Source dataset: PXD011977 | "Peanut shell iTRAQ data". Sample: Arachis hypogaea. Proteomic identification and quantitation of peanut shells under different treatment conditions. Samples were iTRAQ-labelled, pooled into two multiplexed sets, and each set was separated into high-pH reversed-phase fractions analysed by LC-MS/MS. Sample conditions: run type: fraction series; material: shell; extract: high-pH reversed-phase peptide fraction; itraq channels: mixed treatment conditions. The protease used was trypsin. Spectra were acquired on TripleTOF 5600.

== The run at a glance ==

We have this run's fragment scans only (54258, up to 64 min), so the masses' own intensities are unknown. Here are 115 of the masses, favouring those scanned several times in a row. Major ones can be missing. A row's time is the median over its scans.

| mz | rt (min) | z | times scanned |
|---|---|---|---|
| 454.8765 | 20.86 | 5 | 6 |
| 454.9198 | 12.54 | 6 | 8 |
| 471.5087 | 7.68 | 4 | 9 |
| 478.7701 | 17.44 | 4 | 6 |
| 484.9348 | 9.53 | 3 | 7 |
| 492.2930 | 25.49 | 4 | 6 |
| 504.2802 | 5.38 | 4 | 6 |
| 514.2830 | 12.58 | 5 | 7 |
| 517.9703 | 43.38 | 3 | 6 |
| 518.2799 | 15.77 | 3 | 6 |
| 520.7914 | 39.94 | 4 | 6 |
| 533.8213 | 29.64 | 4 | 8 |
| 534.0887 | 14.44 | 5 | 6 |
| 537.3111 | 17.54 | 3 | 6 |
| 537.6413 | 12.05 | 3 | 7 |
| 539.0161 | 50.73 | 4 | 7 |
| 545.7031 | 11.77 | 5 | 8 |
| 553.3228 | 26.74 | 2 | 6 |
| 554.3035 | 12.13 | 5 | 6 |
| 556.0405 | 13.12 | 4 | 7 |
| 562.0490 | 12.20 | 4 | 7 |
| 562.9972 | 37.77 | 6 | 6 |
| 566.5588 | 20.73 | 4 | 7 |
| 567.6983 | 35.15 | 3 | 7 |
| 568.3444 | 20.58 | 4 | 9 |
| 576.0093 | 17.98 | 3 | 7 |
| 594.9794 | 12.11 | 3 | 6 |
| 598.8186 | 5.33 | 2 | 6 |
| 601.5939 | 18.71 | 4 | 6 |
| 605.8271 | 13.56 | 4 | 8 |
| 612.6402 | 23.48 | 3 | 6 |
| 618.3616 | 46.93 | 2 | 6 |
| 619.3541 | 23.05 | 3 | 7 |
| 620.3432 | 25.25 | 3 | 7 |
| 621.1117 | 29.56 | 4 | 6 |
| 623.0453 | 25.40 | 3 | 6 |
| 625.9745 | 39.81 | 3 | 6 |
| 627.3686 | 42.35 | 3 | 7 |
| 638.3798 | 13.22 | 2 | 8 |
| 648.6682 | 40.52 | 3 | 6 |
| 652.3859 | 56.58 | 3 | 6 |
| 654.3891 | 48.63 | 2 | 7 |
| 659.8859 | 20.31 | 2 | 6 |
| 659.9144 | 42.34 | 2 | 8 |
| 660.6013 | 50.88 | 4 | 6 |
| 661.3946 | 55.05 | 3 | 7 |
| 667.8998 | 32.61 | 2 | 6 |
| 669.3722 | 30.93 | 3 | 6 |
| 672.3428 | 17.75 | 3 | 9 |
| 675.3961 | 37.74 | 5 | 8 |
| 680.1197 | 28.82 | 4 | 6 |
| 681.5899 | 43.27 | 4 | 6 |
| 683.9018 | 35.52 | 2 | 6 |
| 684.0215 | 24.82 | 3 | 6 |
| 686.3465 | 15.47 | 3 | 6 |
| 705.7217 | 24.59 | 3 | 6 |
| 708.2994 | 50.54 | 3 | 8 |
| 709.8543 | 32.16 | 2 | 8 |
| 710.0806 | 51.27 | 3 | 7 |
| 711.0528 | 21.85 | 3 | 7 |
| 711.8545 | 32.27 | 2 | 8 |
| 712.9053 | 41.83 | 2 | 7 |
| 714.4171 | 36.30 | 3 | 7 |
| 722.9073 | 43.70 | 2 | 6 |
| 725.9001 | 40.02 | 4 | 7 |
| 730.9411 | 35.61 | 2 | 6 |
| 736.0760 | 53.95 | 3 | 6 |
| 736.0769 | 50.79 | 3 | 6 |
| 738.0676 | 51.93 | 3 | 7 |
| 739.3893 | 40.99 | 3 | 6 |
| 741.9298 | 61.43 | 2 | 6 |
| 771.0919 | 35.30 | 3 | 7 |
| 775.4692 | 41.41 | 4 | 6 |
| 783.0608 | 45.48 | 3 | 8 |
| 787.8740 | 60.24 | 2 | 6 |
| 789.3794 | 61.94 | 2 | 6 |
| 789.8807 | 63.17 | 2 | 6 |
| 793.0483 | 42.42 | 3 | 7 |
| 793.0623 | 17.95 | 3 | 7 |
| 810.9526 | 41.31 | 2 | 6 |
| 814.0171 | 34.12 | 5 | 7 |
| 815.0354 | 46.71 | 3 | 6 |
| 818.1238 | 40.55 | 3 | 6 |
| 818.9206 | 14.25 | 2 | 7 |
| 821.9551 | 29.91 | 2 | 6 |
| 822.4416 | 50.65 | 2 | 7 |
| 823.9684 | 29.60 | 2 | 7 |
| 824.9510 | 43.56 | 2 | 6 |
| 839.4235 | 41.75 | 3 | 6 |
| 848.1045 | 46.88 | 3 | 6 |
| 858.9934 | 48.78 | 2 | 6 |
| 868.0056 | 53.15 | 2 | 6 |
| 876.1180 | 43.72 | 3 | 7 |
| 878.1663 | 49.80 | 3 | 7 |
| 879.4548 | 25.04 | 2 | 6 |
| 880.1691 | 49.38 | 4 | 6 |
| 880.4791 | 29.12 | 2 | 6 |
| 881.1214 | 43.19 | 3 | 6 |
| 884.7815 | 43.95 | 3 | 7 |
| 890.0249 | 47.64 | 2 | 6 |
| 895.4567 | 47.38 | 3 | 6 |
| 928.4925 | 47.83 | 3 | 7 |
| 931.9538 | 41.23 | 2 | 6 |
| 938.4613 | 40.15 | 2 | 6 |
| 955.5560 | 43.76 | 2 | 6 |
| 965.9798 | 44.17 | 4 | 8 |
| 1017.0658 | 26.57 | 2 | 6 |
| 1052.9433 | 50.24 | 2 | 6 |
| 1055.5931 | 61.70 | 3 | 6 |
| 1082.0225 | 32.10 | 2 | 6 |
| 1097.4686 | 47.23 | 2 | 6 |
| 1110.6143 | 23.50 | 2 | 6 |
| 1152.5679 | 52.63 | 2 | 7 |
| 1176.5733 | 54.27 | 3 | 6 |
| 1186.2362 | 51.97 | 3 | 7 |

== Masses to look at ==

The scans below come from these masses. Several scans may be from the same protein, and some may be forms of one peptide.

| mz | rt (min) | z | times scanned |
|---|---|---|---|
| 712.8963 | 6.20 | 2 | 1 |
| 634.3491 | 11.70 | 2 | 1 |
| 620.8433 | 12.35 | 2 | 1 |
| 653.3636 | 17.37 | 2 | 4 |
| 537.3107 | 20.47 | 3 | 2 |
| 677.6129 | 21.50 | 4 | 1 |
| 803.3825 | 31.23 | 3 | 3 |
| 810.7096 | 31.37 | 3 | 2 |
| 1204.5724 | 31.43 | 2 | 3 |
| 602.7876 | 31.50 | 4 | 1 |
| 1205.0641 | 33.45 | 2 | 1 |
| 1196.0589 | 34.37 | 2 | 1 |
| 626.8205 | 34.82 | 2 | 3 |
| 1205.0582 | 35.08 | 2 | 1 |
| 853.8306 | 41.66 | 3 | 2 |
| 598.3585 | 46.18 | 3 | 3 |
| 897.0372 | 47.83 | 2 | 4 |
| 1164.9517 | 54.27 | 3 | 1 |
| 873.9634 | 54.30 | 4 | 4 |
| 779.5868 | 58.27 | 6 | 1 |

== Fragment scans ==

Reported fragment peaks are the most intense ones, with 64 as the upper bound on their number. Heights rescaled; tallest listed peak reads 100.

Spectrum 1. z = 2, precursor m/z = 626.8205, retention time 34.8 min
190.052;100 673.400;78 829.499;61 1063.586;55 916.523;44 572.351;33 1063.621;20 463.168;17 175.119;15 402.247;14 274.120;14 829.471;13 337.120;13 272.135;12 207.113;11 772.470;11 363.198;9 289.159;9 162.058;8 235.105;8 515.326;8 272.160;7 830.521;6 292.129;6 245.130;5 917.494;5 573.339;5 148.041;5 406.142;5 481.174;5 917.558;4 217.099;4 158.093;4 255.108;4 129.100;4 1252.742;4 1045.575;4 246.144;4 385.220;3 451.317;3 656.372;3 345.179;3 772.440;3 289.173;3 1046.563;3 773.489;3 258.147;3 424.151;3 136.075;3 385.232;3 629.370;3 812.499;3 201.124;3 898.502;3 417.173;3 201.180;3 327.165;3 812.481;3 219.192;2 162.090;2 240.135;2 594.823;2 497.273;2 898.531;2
Fragment ions: 175.119 y(1), 289.159 y(2), 402.247 y(3), 515.326 y(4), 572.351 y(5), 673.400 y(6), 772.470 y(7), 829.499 y(8), 916.523 y(9), 1063.586 y(10), 190.052 b(1), 337.120 b(2), 424.151 b(3), 481.174 b(4), 158.093 y(1)-NH3, 272.135 y(2)-NH3, 385.220 y(3)-NH3, 656.372 y(6)-NH3, 898.502 y(9)-H2O, 1045.575 y(10)-H2O, 1046.563 y(10)-NH3, 406.142 b(3)-H2O, 463.168 b(4)-H2O, 162.058 a(1), 594.823 precursor-CH4SO^2+, 201.124 internal-VT, 207.113 internal-FS-CO, 217.099 internal-FS-H2O, 235.105 internal-FS, 272.160 internal-TGL, 274.120 internal-FSG-H2O, 292.129 internal-FSG, 345.179 internal-SGVT
Assignment: [+42.0106]-M[+15.9949]FSGVTGLINR
Confidence in the match: very high
Source protein: Lipoxygenase (Ahy_B09g095845, A0A444XH89)

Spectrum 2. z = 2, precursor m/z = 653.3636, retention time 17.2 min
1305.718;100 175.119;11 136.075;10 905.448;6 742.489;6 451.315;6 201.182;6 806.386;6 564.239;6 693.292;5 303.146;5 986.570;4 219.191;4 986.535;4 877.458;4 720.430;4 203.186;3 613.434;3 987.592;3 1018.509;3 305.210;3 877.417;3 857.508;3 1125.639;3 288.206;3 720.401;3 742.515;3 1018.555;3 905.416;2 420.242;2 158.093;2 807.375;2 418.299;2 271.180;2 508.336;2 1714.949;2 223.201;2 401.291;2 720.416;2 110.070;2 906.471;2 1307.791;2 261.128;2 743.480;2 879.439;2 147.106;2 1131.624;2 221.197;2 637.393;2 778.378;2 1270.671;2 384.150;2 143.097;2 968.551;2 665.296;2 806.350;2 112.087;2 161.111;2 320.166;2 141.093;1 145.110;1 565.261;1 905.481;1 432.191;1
Fragment ions: 175.119 y(1), 288.206 y(2), 401.291 y(3), 613.434 y(5), 742.489 y(6), 857.508 y(7), 986.535 y(8), 320.166 b(2), 564.239 b(4), 693.292 b(5), 905.448 b(7), 1018.509 b(8), 1131.624 b(9), 158.093 y(1)-NH3, 271.180 y(2)-NH3, 968.551 y(8)-H2O, 1125.639 y(9)-NH3, 303.146 b(2)-NH3, 432.191 b(3)-NH3, 1305.718 precursor, 112.087 imm. R-NH3, 136.075 imm. Y
Assignment: YREDELVILR
Confidence in the match: very high
Source protein: Lipoxygenase (Ahy_B09g095845, A0A444XH89)

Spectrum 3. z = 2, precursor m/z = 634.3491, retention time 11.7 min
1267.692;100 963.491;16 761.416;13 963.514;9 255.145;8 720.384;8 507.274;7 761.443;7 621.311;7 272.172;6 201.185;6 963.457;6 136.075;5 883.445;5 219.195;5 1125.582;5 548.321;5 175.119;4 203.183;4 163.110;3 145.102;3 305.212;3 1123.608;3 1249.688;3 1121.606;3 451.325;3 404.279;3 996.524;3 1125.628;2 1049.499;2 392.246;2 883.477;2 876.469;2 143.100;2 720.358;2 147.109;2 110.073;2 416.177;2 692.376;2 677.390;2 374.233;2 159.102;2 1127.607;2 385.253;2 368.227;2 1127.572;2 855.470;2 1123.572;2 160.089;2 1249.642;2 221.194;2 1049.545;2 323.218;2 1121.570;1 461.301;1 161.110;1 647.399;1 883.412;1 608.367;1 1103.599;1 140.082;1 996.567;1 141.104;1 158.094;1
Fragment ions: 175.119 y(1), 272.172 y(2), 385.253 y(3), 548.321 y(4), 647.399 y(5), 761.443 y(6), 876.469 y(7), 392.246 b(1), 507.274 b(2), 621.311 b(3), 720.384 b(4), 883.445 b(5), 996.524 b(6), 158.094 y(1)-NH3, 255.145 y(2)-NH3, 368.227 y(3)-NH3, 1267.692 precursor, 136.075 imm. Y, 305.212 whole tag
Assignment: [+304.2054]-SDNVYLPR
Confidence in the match: very high
Source protein: a variant or close relative of Lipoxygenase (Ahy_B09g095845, A0A444XH89)

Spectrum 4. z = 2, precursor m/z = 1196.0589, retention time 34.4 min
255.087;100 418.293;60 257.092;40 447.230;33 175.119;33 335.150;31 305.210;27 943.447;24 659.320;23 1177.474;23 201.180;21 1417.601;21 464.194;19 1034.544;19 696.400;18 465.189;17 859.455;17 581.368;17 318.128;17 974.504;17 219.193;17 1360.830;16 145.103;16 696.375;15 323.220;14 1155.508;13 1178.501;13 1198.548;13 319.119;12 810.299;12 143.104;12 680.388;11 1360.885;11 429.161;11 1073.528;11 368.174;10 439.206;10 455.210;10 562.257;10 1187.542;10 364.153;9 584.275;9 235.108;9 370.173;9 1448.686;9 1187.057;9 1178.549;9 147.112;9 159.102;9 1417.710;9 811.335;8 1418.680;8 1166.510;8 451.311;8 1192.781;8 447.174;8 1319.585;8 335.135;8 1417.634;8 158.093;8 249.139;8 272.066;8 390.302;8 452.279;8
Fragment ions: 175.119 y(1), 447.230 y(4), 562.257 y(5), 659.320 y(6), 943.447 y(9), 1155.508 y(11), 1417.634 y(13), 418.293 b(1), 581.368 b(2), 696.375 b(3), 859.455 b(4), 1073.528 b(6), 158.093 y(1)-NH3, 390.302 a(1), 1187.057 precursor-H2O^2+, 1187.542 precursor-NH3^2+, 305.210 whole tag
Assignment: [+304.2054]-IYDYDVYN[-17.0265]DLGNPDSNAR
Confidence in the match: moderate
Source protein: Lipoxygenase (Ahy_B09g095845, A0A444XH89), if the peptide is right

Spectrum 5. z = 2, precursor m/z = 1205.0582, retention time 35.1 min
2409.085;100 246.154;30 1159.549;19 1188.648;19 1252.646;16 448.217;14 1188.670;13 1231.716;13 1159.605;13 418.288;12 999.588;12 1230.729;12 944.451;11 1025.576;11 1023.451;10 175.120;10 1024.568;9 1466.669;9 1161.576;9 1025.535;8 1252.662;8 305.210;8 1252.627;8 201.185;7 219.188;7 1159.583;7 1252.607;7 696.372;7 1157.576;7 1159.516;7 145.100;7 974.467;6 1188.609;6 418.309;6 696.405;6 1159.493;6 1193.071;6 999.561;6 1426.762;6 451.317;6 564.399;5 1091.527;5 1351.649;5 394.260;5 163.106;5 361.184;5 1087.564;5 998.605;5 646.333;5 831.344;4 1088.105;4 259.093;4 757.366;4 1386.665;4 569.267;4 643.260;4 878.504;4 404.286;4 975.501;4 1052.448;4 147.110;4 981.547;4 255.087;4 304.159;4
Fragment ions: 175.120 y(1), 246.154 y(2), 361.184 y(3), 448.217 y(4), 831.344 y(8), 944.451 y(9), 974.467 b(5), 643.260 y(6)-NH3
Assignment: [+304.2054]-IYDYDVYNDLGNPDSN[+0.9840]AR
Confidence in the match: moderate
Source protein: Lipoxygenase (Ahy_B09g095845, A0A444XH89), if the peptide is right

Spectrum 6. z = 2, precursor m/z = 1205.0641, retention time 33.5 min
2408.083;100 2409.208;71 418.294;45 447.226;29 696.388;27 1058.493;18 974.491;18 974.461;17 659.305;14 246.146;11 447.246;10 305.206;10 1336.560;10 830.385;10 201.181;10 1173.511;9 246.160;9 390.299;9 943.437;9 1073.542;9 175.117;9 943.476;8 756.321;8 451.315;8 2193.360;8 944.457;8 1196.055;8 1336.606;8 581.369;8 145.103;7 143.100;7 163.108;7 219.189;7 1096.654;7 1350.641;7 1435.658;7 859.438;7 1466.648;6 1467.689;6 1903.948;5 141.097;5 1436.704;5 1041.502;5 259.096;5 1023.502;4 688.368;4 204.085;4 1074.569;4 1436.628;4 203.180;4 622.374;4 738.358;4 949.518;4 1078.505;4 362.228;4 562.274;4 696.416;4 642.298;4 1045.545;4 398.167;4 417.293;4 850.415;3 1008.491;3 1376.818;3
Fragment ions: 175.117 y(1), 246.160 y(2), 447.226 y(4), 659.305 y(6), 830.385 y(8), 943.476 y(9), 1058.493 y(10), 1173.511 y(11), 1336.560 y(12), 1435.658 y(13), 418.294 b(1), 581.369 b(2), 696.388 b(3), 859.438 b(4), 974.491 b(5), 1073.542 b(6), 1466.648 b(9), 756.321 y(7)-NH3, 390.299 a(1), 1045.545 a(6), 1196.055 precursor-H2O^2+
Assignment: [+304.2054]-IYDYDVYN[+0.9840]DLGNPDSNAR
Confidence in the match: very high
Source protein: Lipoxygenase (Ahy_B09g095845, A0A444XH89)

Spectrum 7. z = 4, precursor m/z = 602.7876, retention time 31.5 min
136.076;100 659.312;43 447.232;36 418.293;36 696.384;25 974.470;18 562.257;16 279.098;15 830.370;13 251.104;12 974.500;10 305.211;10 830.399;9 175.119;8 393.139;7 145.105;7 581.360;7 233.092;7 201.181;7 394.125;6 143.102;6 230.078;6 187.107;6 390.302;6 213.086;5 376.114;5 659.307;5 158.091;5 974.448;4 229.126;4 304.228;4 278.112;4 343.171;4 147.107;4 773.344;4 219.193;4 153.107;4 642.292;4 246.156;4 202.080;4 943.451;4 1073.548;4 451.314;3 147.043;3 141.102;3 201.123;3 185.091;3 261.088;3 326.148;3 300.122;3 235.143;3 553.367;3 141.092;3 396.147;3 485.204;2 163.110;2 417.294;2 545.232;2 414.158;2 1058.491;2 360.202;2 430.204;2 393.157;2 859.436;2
Compared with scan 6, this peptide measures about 0.99 Da lighter. Recurring here: scan 6's b(5), b(6), y(1), y(2), y(4), y(6), y(8) and y(10).
Fragment ions: 175.119 y(1), 246.156 y(2), 360.202 y(3), 447.232 y(4), 562.257 y(5), 659.312 y(6), 773.344 y(7), 830.370 y(8), 943.451 y(9), 1058.491 y(10), 418.293 b(1), 581.360 b(2), 696.384 b(3), 859.436 b(4), 974.470 b(5), 1073.548 b(6), 158.091 y(1)-NH3, 229.126 y(2)-NH3, 343.171 y(3)-NH3, 430.204 y(4)-NH3, 545.232 y(5)-NH3, 642.292 y(6)-NH3, 659.307 y(12)-H2O^2+, 390.302 a(1), 553.367 a(2), 185.091 internal-PD-CO, 202.080 internal-SN, 213.086 internal-PD, 230.078 internal-ND, 251.104 internal-YD-CO, 278.112 internal-YN, 279.098 internal-YD, 393.139 internal-YND, 394.125 internal-DYD, 414.158 internal-NPDS, 136.076 imm. Y, 305.211 whole tag
Assignment: [+304.2054]-IYDYDVYNDLGNPDSNAR
Confidence in the match: very high
Source protein: Lipoxygenase (Ahy_B09g095845, A0A444XH89)

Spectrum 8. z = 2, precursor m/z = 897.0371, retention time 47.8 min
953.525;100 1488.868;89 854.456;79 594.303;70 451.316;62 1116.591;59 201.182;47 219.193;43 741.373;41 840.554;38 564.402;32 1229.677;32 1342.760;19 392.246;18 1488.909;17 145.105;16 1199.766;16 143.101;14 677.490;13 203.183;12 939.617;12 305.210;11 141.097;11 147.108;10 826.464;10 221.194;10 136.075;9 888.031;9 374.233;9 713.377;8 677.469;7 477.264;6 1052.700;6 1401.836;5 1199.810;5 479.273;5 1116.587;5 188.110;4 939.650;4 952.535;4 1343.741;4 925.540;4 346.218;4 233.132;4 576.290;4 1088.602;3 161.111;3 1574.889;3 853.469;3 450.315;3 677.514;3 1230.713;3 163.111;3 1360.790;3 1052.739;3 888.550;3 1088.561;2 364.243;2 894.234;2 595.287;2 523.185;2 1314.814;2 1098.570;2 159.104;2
Fragment ions: 451.316 y(1), 564.402 y(2), 677.490 y(3), 840.554 y(4), 939.617 y(5), 1052.700 y(6), 1199.766 y(7), 1314.814 y(8), 1401.836 y(9), 392.246 b(1), 479.273 b(2), 594.303 b(3), 741.373 b(4), 854.456 b(5), 953.525 b(6), 1116.587 b(7), 1229.677 b(8), 1342.760 b(9), 576.290 b(3)-H2O, 1098.570 b(7)-H2O, 364.243 a(1), 713.377 a(4), 826.464 a(5), 888.031 precursor-H2O^2+, 136.075 imm. Y, 305.210 whole tag
Assignment: [+304.2054]-SSDFLVYILK[+304.2054]
Confidence in the match: very high
Source protein: Lipoxygenase (Ahy_B09g095845, A0A444XH89)

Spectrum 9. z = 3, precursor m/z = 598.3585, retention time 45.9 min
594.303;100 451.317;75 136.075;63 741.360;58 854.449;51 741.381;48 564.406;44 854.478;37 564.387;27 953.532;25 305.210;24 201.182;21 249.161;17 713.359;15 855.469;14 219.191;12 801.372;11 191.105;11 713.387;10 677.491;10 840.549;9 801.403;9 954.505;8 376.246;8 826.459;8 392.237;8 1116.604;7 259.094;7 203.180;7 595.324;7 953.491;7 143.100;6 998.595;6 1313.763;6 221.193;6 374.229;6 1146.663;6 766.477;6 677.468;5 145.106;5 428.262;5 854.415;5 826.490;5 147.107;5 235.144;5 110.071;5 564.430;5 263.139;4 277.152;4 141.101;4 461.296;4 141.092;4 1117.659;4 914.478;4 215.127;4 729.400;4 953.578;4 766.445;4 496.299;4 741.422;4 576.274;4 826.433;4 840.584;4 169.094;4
Same neutral mass as scan 8, at another charge, but 2 min earlier. The peaks in common include that scan's b(4), b(5), b(6), b(7), y(1), y(2), y(3) and y(4).
Fragment ions: 451.317 y(1), 564.406 y(2), 677.491 y(3), 840.549 y(4), 392.237 b(1), 594.303 b(3), 741.381 b(4), 854.449 b(5), 953.532 b(6), 1116.604 b(7), 826.459 a(5), 235.144 internal-VY-CO, 263.139 internal-VY, 136.075 imm. Y
Assignment: [+304.2054]-SSDFLVYILK[+304.2054]
Confidence in the match: very high
Source protein: Lipoxygenase (Ahy_B09g095845, A0A444XH89)

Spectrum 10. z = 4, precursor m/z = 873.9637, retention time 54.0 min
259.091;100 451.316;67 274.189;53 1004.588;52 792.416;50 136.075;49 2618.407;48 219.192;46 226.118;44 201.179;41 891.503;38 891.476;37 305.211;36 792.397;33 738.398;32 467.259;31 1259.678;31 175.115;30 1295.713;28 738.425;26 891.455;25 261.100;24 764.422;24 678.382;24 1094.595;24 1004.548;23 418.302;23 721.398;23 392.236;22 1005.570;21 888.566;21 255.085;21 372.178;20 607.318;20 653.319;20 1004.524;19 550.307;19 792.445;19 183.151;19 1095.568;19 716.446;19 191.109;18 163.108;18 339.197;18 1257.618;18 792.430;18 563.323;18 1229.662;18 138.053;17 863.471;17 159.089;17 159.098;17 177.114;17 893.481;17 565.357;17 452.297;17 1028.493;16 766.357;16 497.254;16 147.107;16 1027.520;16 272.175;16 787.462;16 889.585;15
Fragment ions: 175.115 y(1), 274.189 y(2), 766.357 y(6), 392.236 b(1), 550.307 b(3), 678.382 b(4), 792.416 b(5), 891.476 b(6), 1004.548 b(7), 1229.662 b(9), 372.178 y(3)-NH3, 305.211 whole tag
Assignment: [+304.2054]-SASQNVIPQLQSALPLVGQTEFNTFEDVR
Confidence in the match: high
Source protein: Lipoxygenase (Ahy_B09g095845, A0A444XH89)

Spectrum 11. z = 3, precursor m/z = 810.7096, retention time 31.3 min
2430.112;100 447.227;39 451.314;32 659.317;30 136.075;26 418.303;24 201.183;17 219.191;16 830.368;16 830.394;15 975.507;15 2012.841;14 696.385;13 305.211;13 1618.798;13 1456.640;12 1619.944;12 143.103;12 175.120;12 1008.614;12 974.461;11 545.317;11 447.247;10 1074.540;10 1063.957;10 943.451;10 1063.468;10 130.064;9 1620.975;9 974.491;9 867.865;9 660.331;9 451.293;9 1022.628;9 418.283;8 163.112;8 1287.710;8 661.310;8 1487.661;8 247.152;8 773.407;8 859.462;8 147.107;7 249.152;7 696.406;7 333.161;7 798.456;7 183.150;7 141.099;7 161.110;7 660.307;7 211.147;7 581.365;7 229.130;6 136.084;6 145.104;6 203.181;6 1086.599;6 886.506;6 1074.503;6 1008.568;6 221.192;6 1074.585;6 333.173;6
Against scan 7, this peptide measures about 21.99 Da heavier. The peaks in common include scan 7's b(2), b(3), b(5), y(1), y(4), y(6), y(8) and y(9).
Fragment ions: 175.120 y(1), 447.227 y(4), 659.317 y(6), 830.368 y(8), 943.451 y(9), 1456.640 y(13), 867.865 y(15)^2+, 2012.841 y(17), 418.303 b(1), 581.365 b(2), 696.385 b(3), 859.462 b(4), 974.491 b(5), 1487.661 b(9), 229.130 y(2)-NH3, 2430.112 precursor, 136.075 imm. Y, 305.211 whole tag
Assignment: [+304.2054]-IYDYDVYNDLGNPDSNAR with a sodium ion in place of a proton (+21.982 Da) (unlocalised)
Confidence in the match: high
Source protein: Lipoxygenase (Ahy_B09g095845, A0A444XH89)

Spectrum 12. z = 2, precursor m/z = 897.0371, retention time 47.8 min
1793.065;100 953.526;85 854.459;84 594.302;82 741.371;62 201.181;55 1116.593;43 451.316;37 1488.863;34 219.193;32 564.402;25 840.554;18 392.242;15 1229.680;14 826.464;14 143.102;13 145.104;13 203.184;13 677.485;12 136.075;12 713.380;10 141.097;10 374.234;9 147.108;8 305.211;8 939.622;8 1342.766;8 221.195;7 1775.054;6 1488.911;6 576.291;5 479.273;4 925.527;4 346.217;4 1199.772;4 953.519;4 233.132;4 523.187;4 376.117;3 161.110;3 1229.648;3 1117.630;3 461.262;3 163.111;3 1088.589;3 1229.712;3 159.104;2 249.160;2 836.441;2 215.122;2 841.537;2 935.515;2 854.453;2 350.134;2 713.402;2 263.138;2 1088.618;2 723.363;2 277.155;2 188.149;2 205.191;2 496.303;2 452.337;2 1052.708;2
Same precursor as scan 8 and at about the same time. The peaks in common include that scan's b(9), y(1), y(2), y(3), y(4), y(5), y(6) and y(7).
Fragment ions: 451.316 y(1), 564.402 y(2), 677.485 y(3), 840.554 y(4), 939.622 y(5), 1052.708 y(6), 1199.772 y(7), 392.242 b(1), 479.273 b(2), 594.302 b(3), 741.371 b(4), 854.453 b(5), 953.526 b(6), 1116.593 b(7), 1229.680 b(8), 1342.766 b(9), 461.262 b(2)-H2O, 576.291 b(3)-H2O, 723.363 b(4)-H2O, 836.441 b(5)-H2O, 935.515 b(6)-H2O, 713.380 a(4), 826.464 a(5), 925.527 a(6), 1088.589 a(7), 1793.065 precursor, 249.160 internal-YI-CO, 263.138 internal-VY, 277.155 internal-YI, 350.134 internal-SDF, 136.075 imm. Y, 305.211 whole tag
Assignment: [+304.2054]-SSDFLVYILK[+304.2054]
Confidence in the match: very high
Source protein: Lipoxygenase (Ahy_B09g095845, A0A444XH89)

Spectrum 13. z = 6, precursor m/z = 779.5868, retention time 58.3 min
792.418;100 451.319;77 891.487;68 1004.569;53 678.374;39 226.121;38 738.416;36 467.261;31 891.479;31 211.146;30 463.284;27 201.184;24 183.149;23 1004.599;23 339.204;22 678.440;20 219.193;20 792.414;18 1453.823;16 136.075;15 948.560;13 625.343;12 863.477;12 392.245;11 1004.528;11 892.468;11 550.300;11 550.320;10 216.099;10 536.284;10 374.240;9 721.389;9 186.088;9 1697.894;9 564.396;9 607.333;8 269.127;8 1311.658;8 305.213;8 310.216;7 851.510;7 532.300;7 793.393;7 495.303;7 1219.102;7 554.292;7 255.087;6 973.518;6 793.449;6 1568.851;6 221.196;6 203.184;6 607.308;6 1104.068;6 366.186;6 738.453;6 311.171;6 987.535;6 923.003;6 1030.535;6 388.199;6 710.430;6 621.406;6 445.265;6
Compared with scan 10, this peptide measures about 1179.65 Da heavier. Recurring here: that scan's b(1), b(3), b(4), b(5), b(6) and b(7). Shifted by that mass: scan 10's y(2) to 1453.823 (y(10) here).
Fragment ions: 451.319 y(1), 564.396 y(2), 678.440 y(4), 1453.823 y(10), 1568.851 y(11), 1697.894 y(12), 923.003 y(13)^2+, 973.518 y(14)^2+, 1030.535 y(15)^2+, 1104.068 y(16)^2+, 1219.102 y(18)^2+, 1311.658 y(20)^2+, 392.245 b(1), 463.284 b(2), 550.320 b(3), 678.374 b(4), 792.414 b(5), 891.487 b(6), 1004.569 b(7), 445.265 b(2)-H2O, 532.300 b(3)-H2O, 987.535 b(7)-NH3, 183.149 internal-IP-CO, 186.088 internal-GQ, 211.146 internal-IP, 216.099 internal-SQ, 226.121 internal-PQ, 339.204 internal-IPQ, 467.261 internal-PQLQ, 554.292 internal-PQLQS, 136.075 imm. Y, 305.213 whole tag
Assignment: [+304.2054]-SASQNVIPQLQSALPLVGQTEFNTFEDVRDLYEGGIK[+304.2054]
Confidence in the match: very high
Source protein: Lipoxygenase (Ahy_B09g095845, A0A444XH89)

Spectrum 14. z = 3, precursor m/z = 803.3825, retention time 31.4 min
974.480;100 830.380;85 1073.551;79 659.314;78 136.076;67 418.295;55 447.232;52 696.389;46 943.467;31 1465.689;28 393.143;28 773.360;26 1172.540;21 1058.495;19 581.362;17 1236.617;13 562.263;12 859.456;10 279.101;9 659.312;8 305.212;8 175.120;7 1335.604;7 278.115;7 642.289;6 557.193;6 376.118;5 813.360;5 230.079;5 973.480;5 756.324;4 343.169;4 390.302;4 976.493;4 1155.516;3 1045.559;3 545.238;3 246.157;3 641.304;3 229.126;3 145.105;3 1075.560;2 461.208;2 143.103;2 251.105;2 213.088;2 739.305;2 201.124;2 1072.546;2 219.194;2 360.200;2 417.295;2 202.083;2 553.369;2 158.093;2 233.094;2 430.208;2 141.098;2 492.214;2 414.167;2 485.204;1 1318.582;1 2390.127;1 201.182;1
The same neutral mass as scan 7, in a different charge state and at about the same time. Shared peaks include that scan's y(3), y(4), y(5), y(6), y(7), y(8), y(9) and y(10).
Fragment ions: 175.120 y(1), 246.157 y(2), 360.200 y(3), 447.232 y(4), 562.263 y(5), 659.312 y(6), 773.360 y(7), 830.380 y(8), 943.467 y(9), 1058.495 y(10), 1172.540 y(11), 1335.604 y(12), 418.295 b(1), 581.362 b(2), 696.389 b(3), 859.456 b(4), 974.480 b(5), 1073.551 b(6), 1236.617 b(7), 1465.689 b(9), 158.093 y(1)-NH3, 229.126 y(2)-NH3, 343.169 y(3)-NH3, 430.208 y(4)-NH3, 545.238 y(5)-NH3, 641.304 y(6)-H2O, 642.289 y(6)-NH3, 756.324 y(7)-NH3, 813.360 y(8)-NH3, 1155.516 y(11)-NH3, 1318.582 y(12)-NH3, 390.302 a(1), 553.369 a(2), 1045.559 a(6), 202.083 internal-SN, 213.088 internal-PD, 230.079 internal-ND, 251.105 internal-YD-CO, 278.115 internal-YN, 279.101 internal-YD, 393.143 internal-YND, 414.167 internal-NPDS, 485.204 internal-PDSNA, 492.214 internal-DVYN, 557.193 internal-YDYD, 136.076 imm. Y, 305.212 whole tag
Assignment: [+304.2054]-IYDYDVYNDLGNPDSNAR
Confidence in the match: very high
Source protein: Lipoxygenase (Ahy_B09g095845, A0A444XH89)

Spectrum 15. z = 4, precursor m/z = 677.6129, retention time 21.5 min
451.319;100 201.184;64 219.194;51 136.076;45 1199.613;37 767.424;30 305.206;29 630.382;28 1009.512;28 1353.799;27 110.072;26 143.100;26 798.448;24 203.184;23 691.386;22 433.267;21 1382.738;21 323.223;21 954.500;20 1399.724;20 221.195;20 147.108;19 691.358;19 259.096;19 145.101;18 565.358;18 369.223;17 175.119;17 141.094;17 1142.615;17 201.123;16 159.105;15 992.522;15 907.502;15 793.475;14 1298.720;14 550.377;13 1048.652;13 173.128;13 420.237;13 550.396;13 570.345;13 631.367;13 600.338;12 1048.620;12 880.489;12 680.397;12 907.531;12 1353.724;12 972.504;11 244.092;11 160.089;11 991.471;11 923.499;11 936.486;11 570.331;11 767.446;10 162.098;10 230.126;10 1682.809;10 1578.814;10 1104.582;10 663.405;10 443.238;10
Fragment ions: 451.319 y(1), 565.358 y(2), 680.397 y(3), 767.424 y(4), 880.489 y(5), 433.267 b(1), 570.331 b(2), 798.448 b(4), 443.238 b(5)^2+, 972.504 b(6), 1142.615 b(8), 1199.613 b(9), 1298.720 b(10), 1399.724 b(11), 954.500 b(6)-H2O, 1382.738 b(11)-NH3, 691.386 b(11)-H2O^2+, 1353.724 precursor^2+, 110.072 imm. H
Assignment: [+304.2054]-QHVESSLGGVTVEQAISN[+0.9840]NK[+304.2054] picked at isotope +1
Confidence in the match: low
Other possibilities: [+304.2054]-QHVESSLGGVTVEQ[+0.9840]AISN[+0.9840]NK[+304.2054] [very low]
Deamidation and a 13C precursor both add about 1 Da.
Source protein: a variant or close relative of Lipoxygenase (Ahy_B09g095845, A0A444XH89), if the peptide is right

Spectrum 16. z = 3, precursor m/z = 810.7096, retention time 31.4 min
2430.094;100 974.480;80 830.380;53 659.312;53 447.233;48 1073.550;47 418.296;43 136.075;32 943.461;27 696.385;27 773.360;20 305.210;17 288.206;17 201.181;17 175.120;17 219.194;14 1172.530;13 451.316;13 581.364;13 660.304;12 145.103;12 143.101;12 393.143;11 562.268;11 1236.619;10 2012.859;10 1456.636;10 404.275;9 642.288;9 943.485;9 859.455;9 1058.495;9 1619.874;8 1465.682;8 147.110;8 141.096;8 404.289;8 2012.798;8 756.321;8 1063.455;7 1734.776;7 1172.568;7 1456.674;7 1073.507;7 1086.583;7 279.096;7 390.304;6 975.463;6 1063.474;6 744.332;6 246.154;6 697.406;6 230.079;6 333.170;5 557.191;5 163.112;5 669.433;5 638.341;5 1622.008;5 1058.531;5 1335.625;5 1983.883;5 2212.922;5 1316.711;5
Same precursor as scan 11 and at about the same time. The peaks in common include that scan's b(5), y(1), y(4), y(6), y(8), y(9), y(13) and y(17).
Fragment ions: 175.120 y(1), 246.154 y(2), 447.233 y(4), 562.268 y(5), 659.312 y(6), 773.360 y(7), 830.380 y(8), 943.461 y(9), 1456.636 y(13), 2012.798 y(17), 418.296 b(1), 581.364 b(2), 696.385 b(3), 859.455 b(4), 974.480 b(5), 1073.550 b(6), 1236.619 b(7), 1983.883 b(14), 642.288 y(6)-NH3, 756.321 y(7)-NH3, 1063.455 y(10)-NH3, 390.304 a(1), 279.096 internal-YD, 557.191 internal-YDYD, 136.075 imm. Y
Assignment: [+304.2054]-IYDYDVYNDLGNPDSNAR and a sodium ion in place of a proton (+21.982 Da), position not fixed by the fragments
Confidence in the match: high
Source protein: Lipoxygenase (Ahy_B09g095845, A0A444XH89)

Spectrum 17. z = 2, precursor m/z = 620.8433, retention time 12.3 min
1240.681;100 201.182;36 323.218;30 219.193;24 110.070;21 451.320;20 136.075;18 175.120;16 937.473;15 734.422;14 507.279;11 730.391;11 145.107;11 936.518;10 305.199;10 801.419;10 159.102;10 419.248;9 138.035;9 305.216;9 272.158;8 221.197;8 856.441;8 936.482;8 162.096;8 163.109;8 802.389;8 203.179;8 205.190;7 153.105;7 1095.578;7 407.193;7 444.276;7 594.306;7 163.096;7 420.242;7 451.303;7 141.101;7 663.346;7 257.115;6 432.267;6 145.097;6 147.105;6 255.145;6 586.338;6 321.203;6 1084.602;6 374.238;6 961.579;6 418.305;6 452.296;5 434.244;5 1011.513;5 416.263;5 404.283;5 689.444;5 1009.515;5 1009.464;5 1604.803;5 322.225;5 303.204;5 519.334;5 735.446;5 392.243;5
Fragment ions: 175.120 y(1), 734.422 y(6), 392.243 b(1), 507.279 b(2), 594.306 b(3), 856.441 b(5), 255.145 y(2)-NH3, 1240.681 precursor, 136.075 imm. Y, 305.216 whole tag
Assignment: [+304.2054]-SDSVYLPR
Confidence in the match: high
Source protein: Lipoxygenase (Ahy_B09g095845, A0A444XH89)

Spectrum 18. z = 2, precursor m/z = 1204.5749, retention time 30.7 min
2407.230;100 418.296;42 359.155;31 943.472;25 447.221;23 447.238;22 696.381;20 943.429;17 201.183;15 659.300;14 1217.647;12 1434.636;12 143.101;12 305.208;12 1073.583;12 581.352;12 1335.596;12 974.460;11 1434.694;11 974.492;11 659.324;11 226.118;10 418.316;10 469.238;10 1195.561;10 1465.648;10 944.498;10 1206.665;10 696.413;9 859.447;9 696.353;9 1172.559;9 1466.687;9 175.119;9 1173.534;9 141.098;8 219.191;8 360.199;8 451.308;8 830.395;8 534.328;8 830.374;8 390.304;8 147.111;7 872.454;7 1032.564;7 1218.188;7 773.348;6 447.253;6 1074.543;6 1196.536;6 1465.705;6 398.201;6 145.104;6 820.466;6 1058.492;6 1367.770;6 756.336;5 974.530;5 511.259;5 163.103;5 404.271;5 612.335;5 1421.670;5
The same neutral mass as scan 14, at another charge. Recurring here: scan 14's y(3), y(4), y(6), y(7), y(8), y(9), y(10) and y(12).
Fragment ions: 175.119 y(1), 360.199 y(3), 447.238 y(4), 659.300 y(6), 773.348 y(7), 830.374 y(8), 943.472 y(9), 1058.492 y(10), 1335.596 y(12), 1434.636 y(13), 418.296 b(1), 581.352 b(2), 696.381 b(3), 859.447 b(4), 974.492 b(5), 1465.705 b(9), 756.336 y(7)-NH3, 390.304 a(1), 1195.561 precursor-H2O^2+
Assignment: [+304.2054]-IYDYDVYNDLGNPDSNAR
Confidence in the match: very high
Source protein: Lipoxygenase (Ahy_B09g095845, A0A444XH89)

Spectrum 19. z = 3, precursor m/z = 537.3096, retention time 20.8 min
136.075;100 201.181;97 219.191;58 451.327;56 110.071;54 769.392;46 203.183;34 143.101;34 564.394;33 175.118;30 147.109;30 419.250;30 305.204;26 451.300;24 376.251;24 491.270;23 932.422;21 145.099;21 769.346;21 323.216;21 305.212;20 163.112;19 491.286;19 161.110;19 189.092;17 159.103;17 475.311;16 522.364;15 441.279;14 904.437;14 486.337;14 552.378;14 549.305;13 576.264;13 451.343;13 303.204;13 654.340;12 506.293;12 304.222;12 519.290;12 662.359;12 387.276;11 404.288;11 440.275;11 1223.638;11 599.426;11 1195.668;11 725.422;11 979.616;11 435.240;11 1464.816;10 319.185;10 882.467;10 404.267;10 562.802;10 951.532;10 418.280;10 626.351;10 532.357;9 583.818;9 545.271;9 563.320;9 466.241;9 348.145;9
Fragment ions: 175.118 y(1), 387.276 y(3), 486.337 y(4), 599.426 y(5), 882.467 b(4), 562.802 b(6)^2+, 1223.638 b(7), 563.320 y(9)-NH3^2+, 440.275 a(1), 725.422 a(3), 1195.668 a(7), 136.075 imm. Y, 305.212 whole tag
Assignment: [+304.2054]-YREEELVVLR
Confidence in the match: moderate
Other possibilities: [+304.2054]-ADYDYLIK[+304.2054] picked at isotope +1 [very low]
More than one sequence is compatible with the scan.
Source protein: a variant or close relative of Lipoxygenase (Ahy_B09g095845, A0A444XH89), if the peptide is right

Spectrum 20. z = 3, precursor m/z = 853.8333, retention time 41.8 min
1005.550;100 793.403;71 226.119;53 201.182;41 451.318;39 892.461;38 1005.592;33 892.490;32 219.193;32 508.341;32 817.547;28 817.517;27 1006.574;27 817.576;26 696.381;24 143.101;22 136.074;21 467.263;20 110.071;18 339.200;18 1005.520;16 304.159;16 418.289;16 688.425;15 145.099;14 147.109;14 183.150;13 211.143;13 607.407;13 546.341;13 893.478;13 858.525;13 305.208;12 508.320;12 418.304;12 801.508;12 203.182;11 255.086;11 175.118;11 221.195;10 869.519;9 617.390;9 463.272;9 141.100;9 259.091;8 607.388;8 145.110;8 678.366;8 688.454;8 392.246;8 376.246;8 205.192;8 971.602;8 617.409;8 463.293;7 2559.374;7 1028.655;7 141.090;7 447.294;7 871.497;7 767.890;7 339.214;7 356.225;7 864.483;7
Fragment ions: 451.318 y(1), 508.341 y(2), 607.407 y(3), 817.547 y(5), 1005.592 y(16)^2+, 392.246 b(1), 678.366 b(4), 793.403 b(5), 892.461 b(6), 1005.550 b(7), 339.200 internal-IPQ, 467.263 internal-PQLQ
Assignment: [+304.2054]-SASQN[+0.9840]VIPQLQSALPLVGK[+304.2054]
Confidence in the match: very high
Source protein: a variant or close relative of Lipoxygenase (Ahy_B09g095845, A0A444XH89)

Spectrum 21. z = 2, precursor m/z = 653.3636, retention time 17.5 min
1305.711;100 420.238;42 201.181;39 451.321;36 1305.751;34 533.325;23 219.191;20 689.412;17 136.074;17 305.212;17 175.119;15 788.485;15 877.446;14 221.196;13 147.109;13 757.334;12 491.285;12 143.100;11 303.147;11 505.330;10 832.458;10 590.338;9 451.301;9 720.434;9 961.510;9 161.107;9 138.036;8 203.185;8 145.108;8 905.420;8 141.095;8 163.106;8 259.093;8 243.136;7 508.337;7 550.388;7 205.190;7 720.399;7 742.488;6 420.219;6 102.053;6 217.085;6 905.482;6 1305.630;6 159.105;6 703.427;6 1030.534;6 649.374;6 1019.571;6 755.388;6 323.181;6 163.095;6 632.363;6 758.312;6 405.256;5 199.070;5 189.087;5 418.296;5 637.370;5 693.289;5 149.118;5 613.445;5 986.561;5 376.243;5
The same precursor as scan 2 and at about the same time. The peaks in common include scan 2's b(5), y(1), y(5) and y(6).
Fragment ions: 175.119 y(1), 613.445 y(5), 742.488 y(6), 986.561 y(8), 693.289 b(5), 303.147 b(2)-NH3
Assignment: YREDELVILR
Confidence in the match: moderate
Source protein: Lipoxygenase (Ahy_B09g095845, A0A444XH89), if the peptide is right

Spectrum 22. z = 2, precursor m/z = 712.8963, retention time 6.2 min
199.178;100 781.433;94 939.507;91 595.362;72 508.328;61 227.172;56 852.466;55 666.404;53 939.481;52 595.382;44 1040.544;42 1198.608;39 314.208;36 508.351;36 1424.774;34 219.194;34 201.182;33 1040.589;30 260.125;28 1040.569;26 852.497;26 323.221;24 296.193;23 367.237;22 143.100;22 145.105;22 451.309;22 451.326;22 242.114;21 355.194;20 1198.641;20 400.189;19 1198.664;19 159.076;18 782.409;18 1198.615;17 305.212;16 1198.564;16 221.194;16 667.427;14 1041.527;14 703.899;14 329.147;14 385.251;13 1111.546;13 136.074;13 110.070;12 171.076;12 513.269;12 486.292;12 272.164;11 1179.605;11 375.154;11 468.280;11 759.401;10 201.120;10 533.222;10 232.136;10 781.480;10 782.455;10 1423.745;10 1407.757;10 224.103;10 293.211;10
Fragment ions: 451.326 y(1), 595.362 y(3), 666.404 y(4), 781.433 y(5), 852.466 y(6), 939.507 y(7), 1040.544 y(8), 1198.615 y(10), 227.172 b(2), 314.208 b(3), 385.251 b(4), 486.292 b(5), 759.401 b(8), 296.193 b(3)-H2O, 367.237 b(4)-H2O, 468.280 b(5)-H2O, 199.178 a(2), 703.899 precursor-H2O^2+, 159.076 internal-SA, 242.114 internal-SAT-H2O, 260.125 internal-SAT, 305.212 whole tag
Assignment: LISATSADASGK[+304.2054]
Confidence in the match: very high
Source protein: Lipoxygenase (Ahy_B09g095845, A0A444XH89)

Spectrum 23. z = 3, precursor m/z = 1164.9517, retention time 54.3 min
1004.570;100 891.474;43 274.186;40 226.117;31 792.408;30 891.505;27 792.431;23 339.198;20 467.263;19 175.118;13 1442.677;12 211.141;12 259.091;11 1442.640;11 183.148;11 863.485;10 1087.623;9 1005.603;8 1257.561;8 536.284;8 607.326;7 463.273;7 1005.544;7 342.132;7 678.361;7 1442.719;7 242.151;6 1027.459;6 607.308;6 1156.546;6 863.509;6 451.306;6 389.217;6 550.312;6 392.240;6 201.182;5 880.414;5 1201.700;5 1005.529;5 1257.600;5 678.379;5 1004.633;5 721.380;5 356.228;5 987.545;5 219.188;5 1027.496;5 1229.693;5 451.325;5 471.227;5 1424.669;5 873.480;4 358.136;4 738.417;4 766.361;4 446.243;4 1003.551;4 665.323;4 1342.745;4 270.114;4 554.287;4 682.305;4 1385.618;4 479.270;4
The same neutral mass as scan 10, at another charge and at about the same time. Shared peaks include that scan's b(3), b(4), b(5), b(6), b(7), y(1), y(2) and y(6).
Fragment ions: 175.118 y(1), 274.186 y(2), 389.217 y(3), 665.323 y(5), 766.361 y(6), 880.414 y(7), 1027.496 y(8), 1156.546 y(9), 1257.561 y(10), 1385.618 y(11), 1442.640 y(12), 392.240 b(1), 463.273 b(2), 550.312 b(3), 678.379 b(4), 792.408 b(5), 891.474 b(6), 1004.570 b(7), 1229.693 b(9), 1342.745 b(10), 1424.669 y(12)-H2O, 873.480 b(6)-H2O, 987.545 b(7)-NH3, 863.485 a(6), 183.148 internal-IP-CO, 211.141 internal-IP, 226.117 internal-PQ, 242.151 internal-QL, 339.198 internal-IPQ, 554.287 internal-PQLQS
Assignment: [+304.2054]-SASQNVIPQLQSALPLVGQTEFNTFEDVR
Confidence in the match: very high
Source protein: Lipoxygenase (Ahy_B09g095845, A0A444XH89)

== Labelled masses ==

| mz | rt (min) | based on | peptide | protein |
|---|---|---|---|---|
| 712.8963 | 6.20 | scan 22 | LISATSADASGK[+304.2054] | Lipoxygenase (A0A444XH89) |
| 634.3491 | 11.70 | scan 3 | [+304.2054]-SDNVYLPR | a variant or close relative of Lipoxygenase (A0A444XH89) |
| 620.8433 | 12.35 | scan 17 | [+304.2054]-SDSVYLPR | Lipoxygenase (A0A444XH89) |
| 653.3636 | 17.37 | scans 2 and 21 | YREDELVILR | Lipoxygenase (A0A444XH89) |
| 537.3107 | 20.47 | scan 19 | [+304.2054]-YREEELVVLR (uncertain) | a variant or close relative of Lipoxygenase (A0A444XH89), if the peptide is right |
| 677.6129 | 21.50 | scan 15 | [+304.2054]-QHVESSLGGVTVEQAISN[+0.9840]NK[+304.2054] picked at isotope +1 (only a guess) | a variant or close relative of Lipoxygenase (A0A444XH89), if the peptide is right |
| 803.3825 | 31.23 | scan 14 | [+304.2054]-IYDYDVYNDLGNPDSNAR | Lipoxygenase (A0A444XH89) |
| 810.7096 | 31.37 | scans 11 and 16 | [+304.2054]-IYDYDVYNDLGNPDSNAR, carrying a sodium ion in place of a proton (+21.982 Da) at an undetermined site | Lipoxygenase (A0A444XH89) |
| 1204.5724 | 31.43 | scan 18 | [+304.2054]-IYDYDVYNDLGNPDSNAR | Lipoxygenase (A0A444XH89) |
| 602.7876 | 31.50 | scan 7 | [+304.2054]-IYDYDVYNDLGNPDSNAR | Lipoxygenase (A0A444XH89) |
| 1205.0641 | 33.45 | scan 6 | [+304.2054]-IYDYDVYN[+0.9840]DLGNPDSNAR | Lipoxygenase (A0A444XH89) |
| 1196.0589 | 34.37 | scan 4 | [+304.2054]-IYDYDVYN[-17.0265]DLGNPDSNAR (uncertain) | Lipoxygenase (A0A444XH89), if the peptide is right |
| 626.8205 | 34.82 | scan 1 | [+42.0106]-M[+15.9949]FSGVTGLINR | Lipoxygenase (A0A444XH89) |
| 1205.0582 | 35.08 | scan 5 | [+304.2054]-IYDYDVYNDLGNPDSN[+0.9840]AR (uncertain) | Lipoxygenase (A0A444XH89), if the peptide is right |
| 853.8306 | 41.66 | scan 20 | [+304.2054]-SASQN[+0.9840]VIPQLQSALPLVGK[+304.2054] | a variant or close relative of Lipoxygenase (A0A444XH89) |
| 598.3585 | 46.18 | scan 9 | [+304.2054]-SSDFLVYILK[+304.2054] | Lipoxygenase (A0A444XH89) |
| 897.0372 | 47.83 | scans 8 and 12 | [+304.2054]-SSDFLVYILK[+304.2054] | Lipoxygenase (A0A444XH89) |
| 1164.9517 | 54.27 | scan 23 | [+304.2054]-SASQNVIPQLQSALPLVGQTEFNTFEDVR | Lipoxygenase (A0A444XH89) |
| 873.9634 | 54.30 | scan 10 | [+304.2054]-SASQNVIPQLQSALPLVGQTEFNTFEDVR | Lipoxygenase (A0A444XH89) |
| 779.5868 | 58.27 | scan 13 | [+304.2054]-SASQNVIPQLQSALPLVGQTEFNTFEDVRDLYEGGIK[+304.2054] | Lipoxygenase (A0A444XH89) |

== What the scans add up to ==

- Scans 1, 2, 3, 6, 7, 8, 9, 10, 11, 12, 13, 14, 16, 17, 18, 20, 22 and 23: 10 peptides of Lipoxygenase (Ahy_B09g095845, A0A444XH89) or of its close relatives. Scans 4, 5, 15, 19 and 21 may belong here too.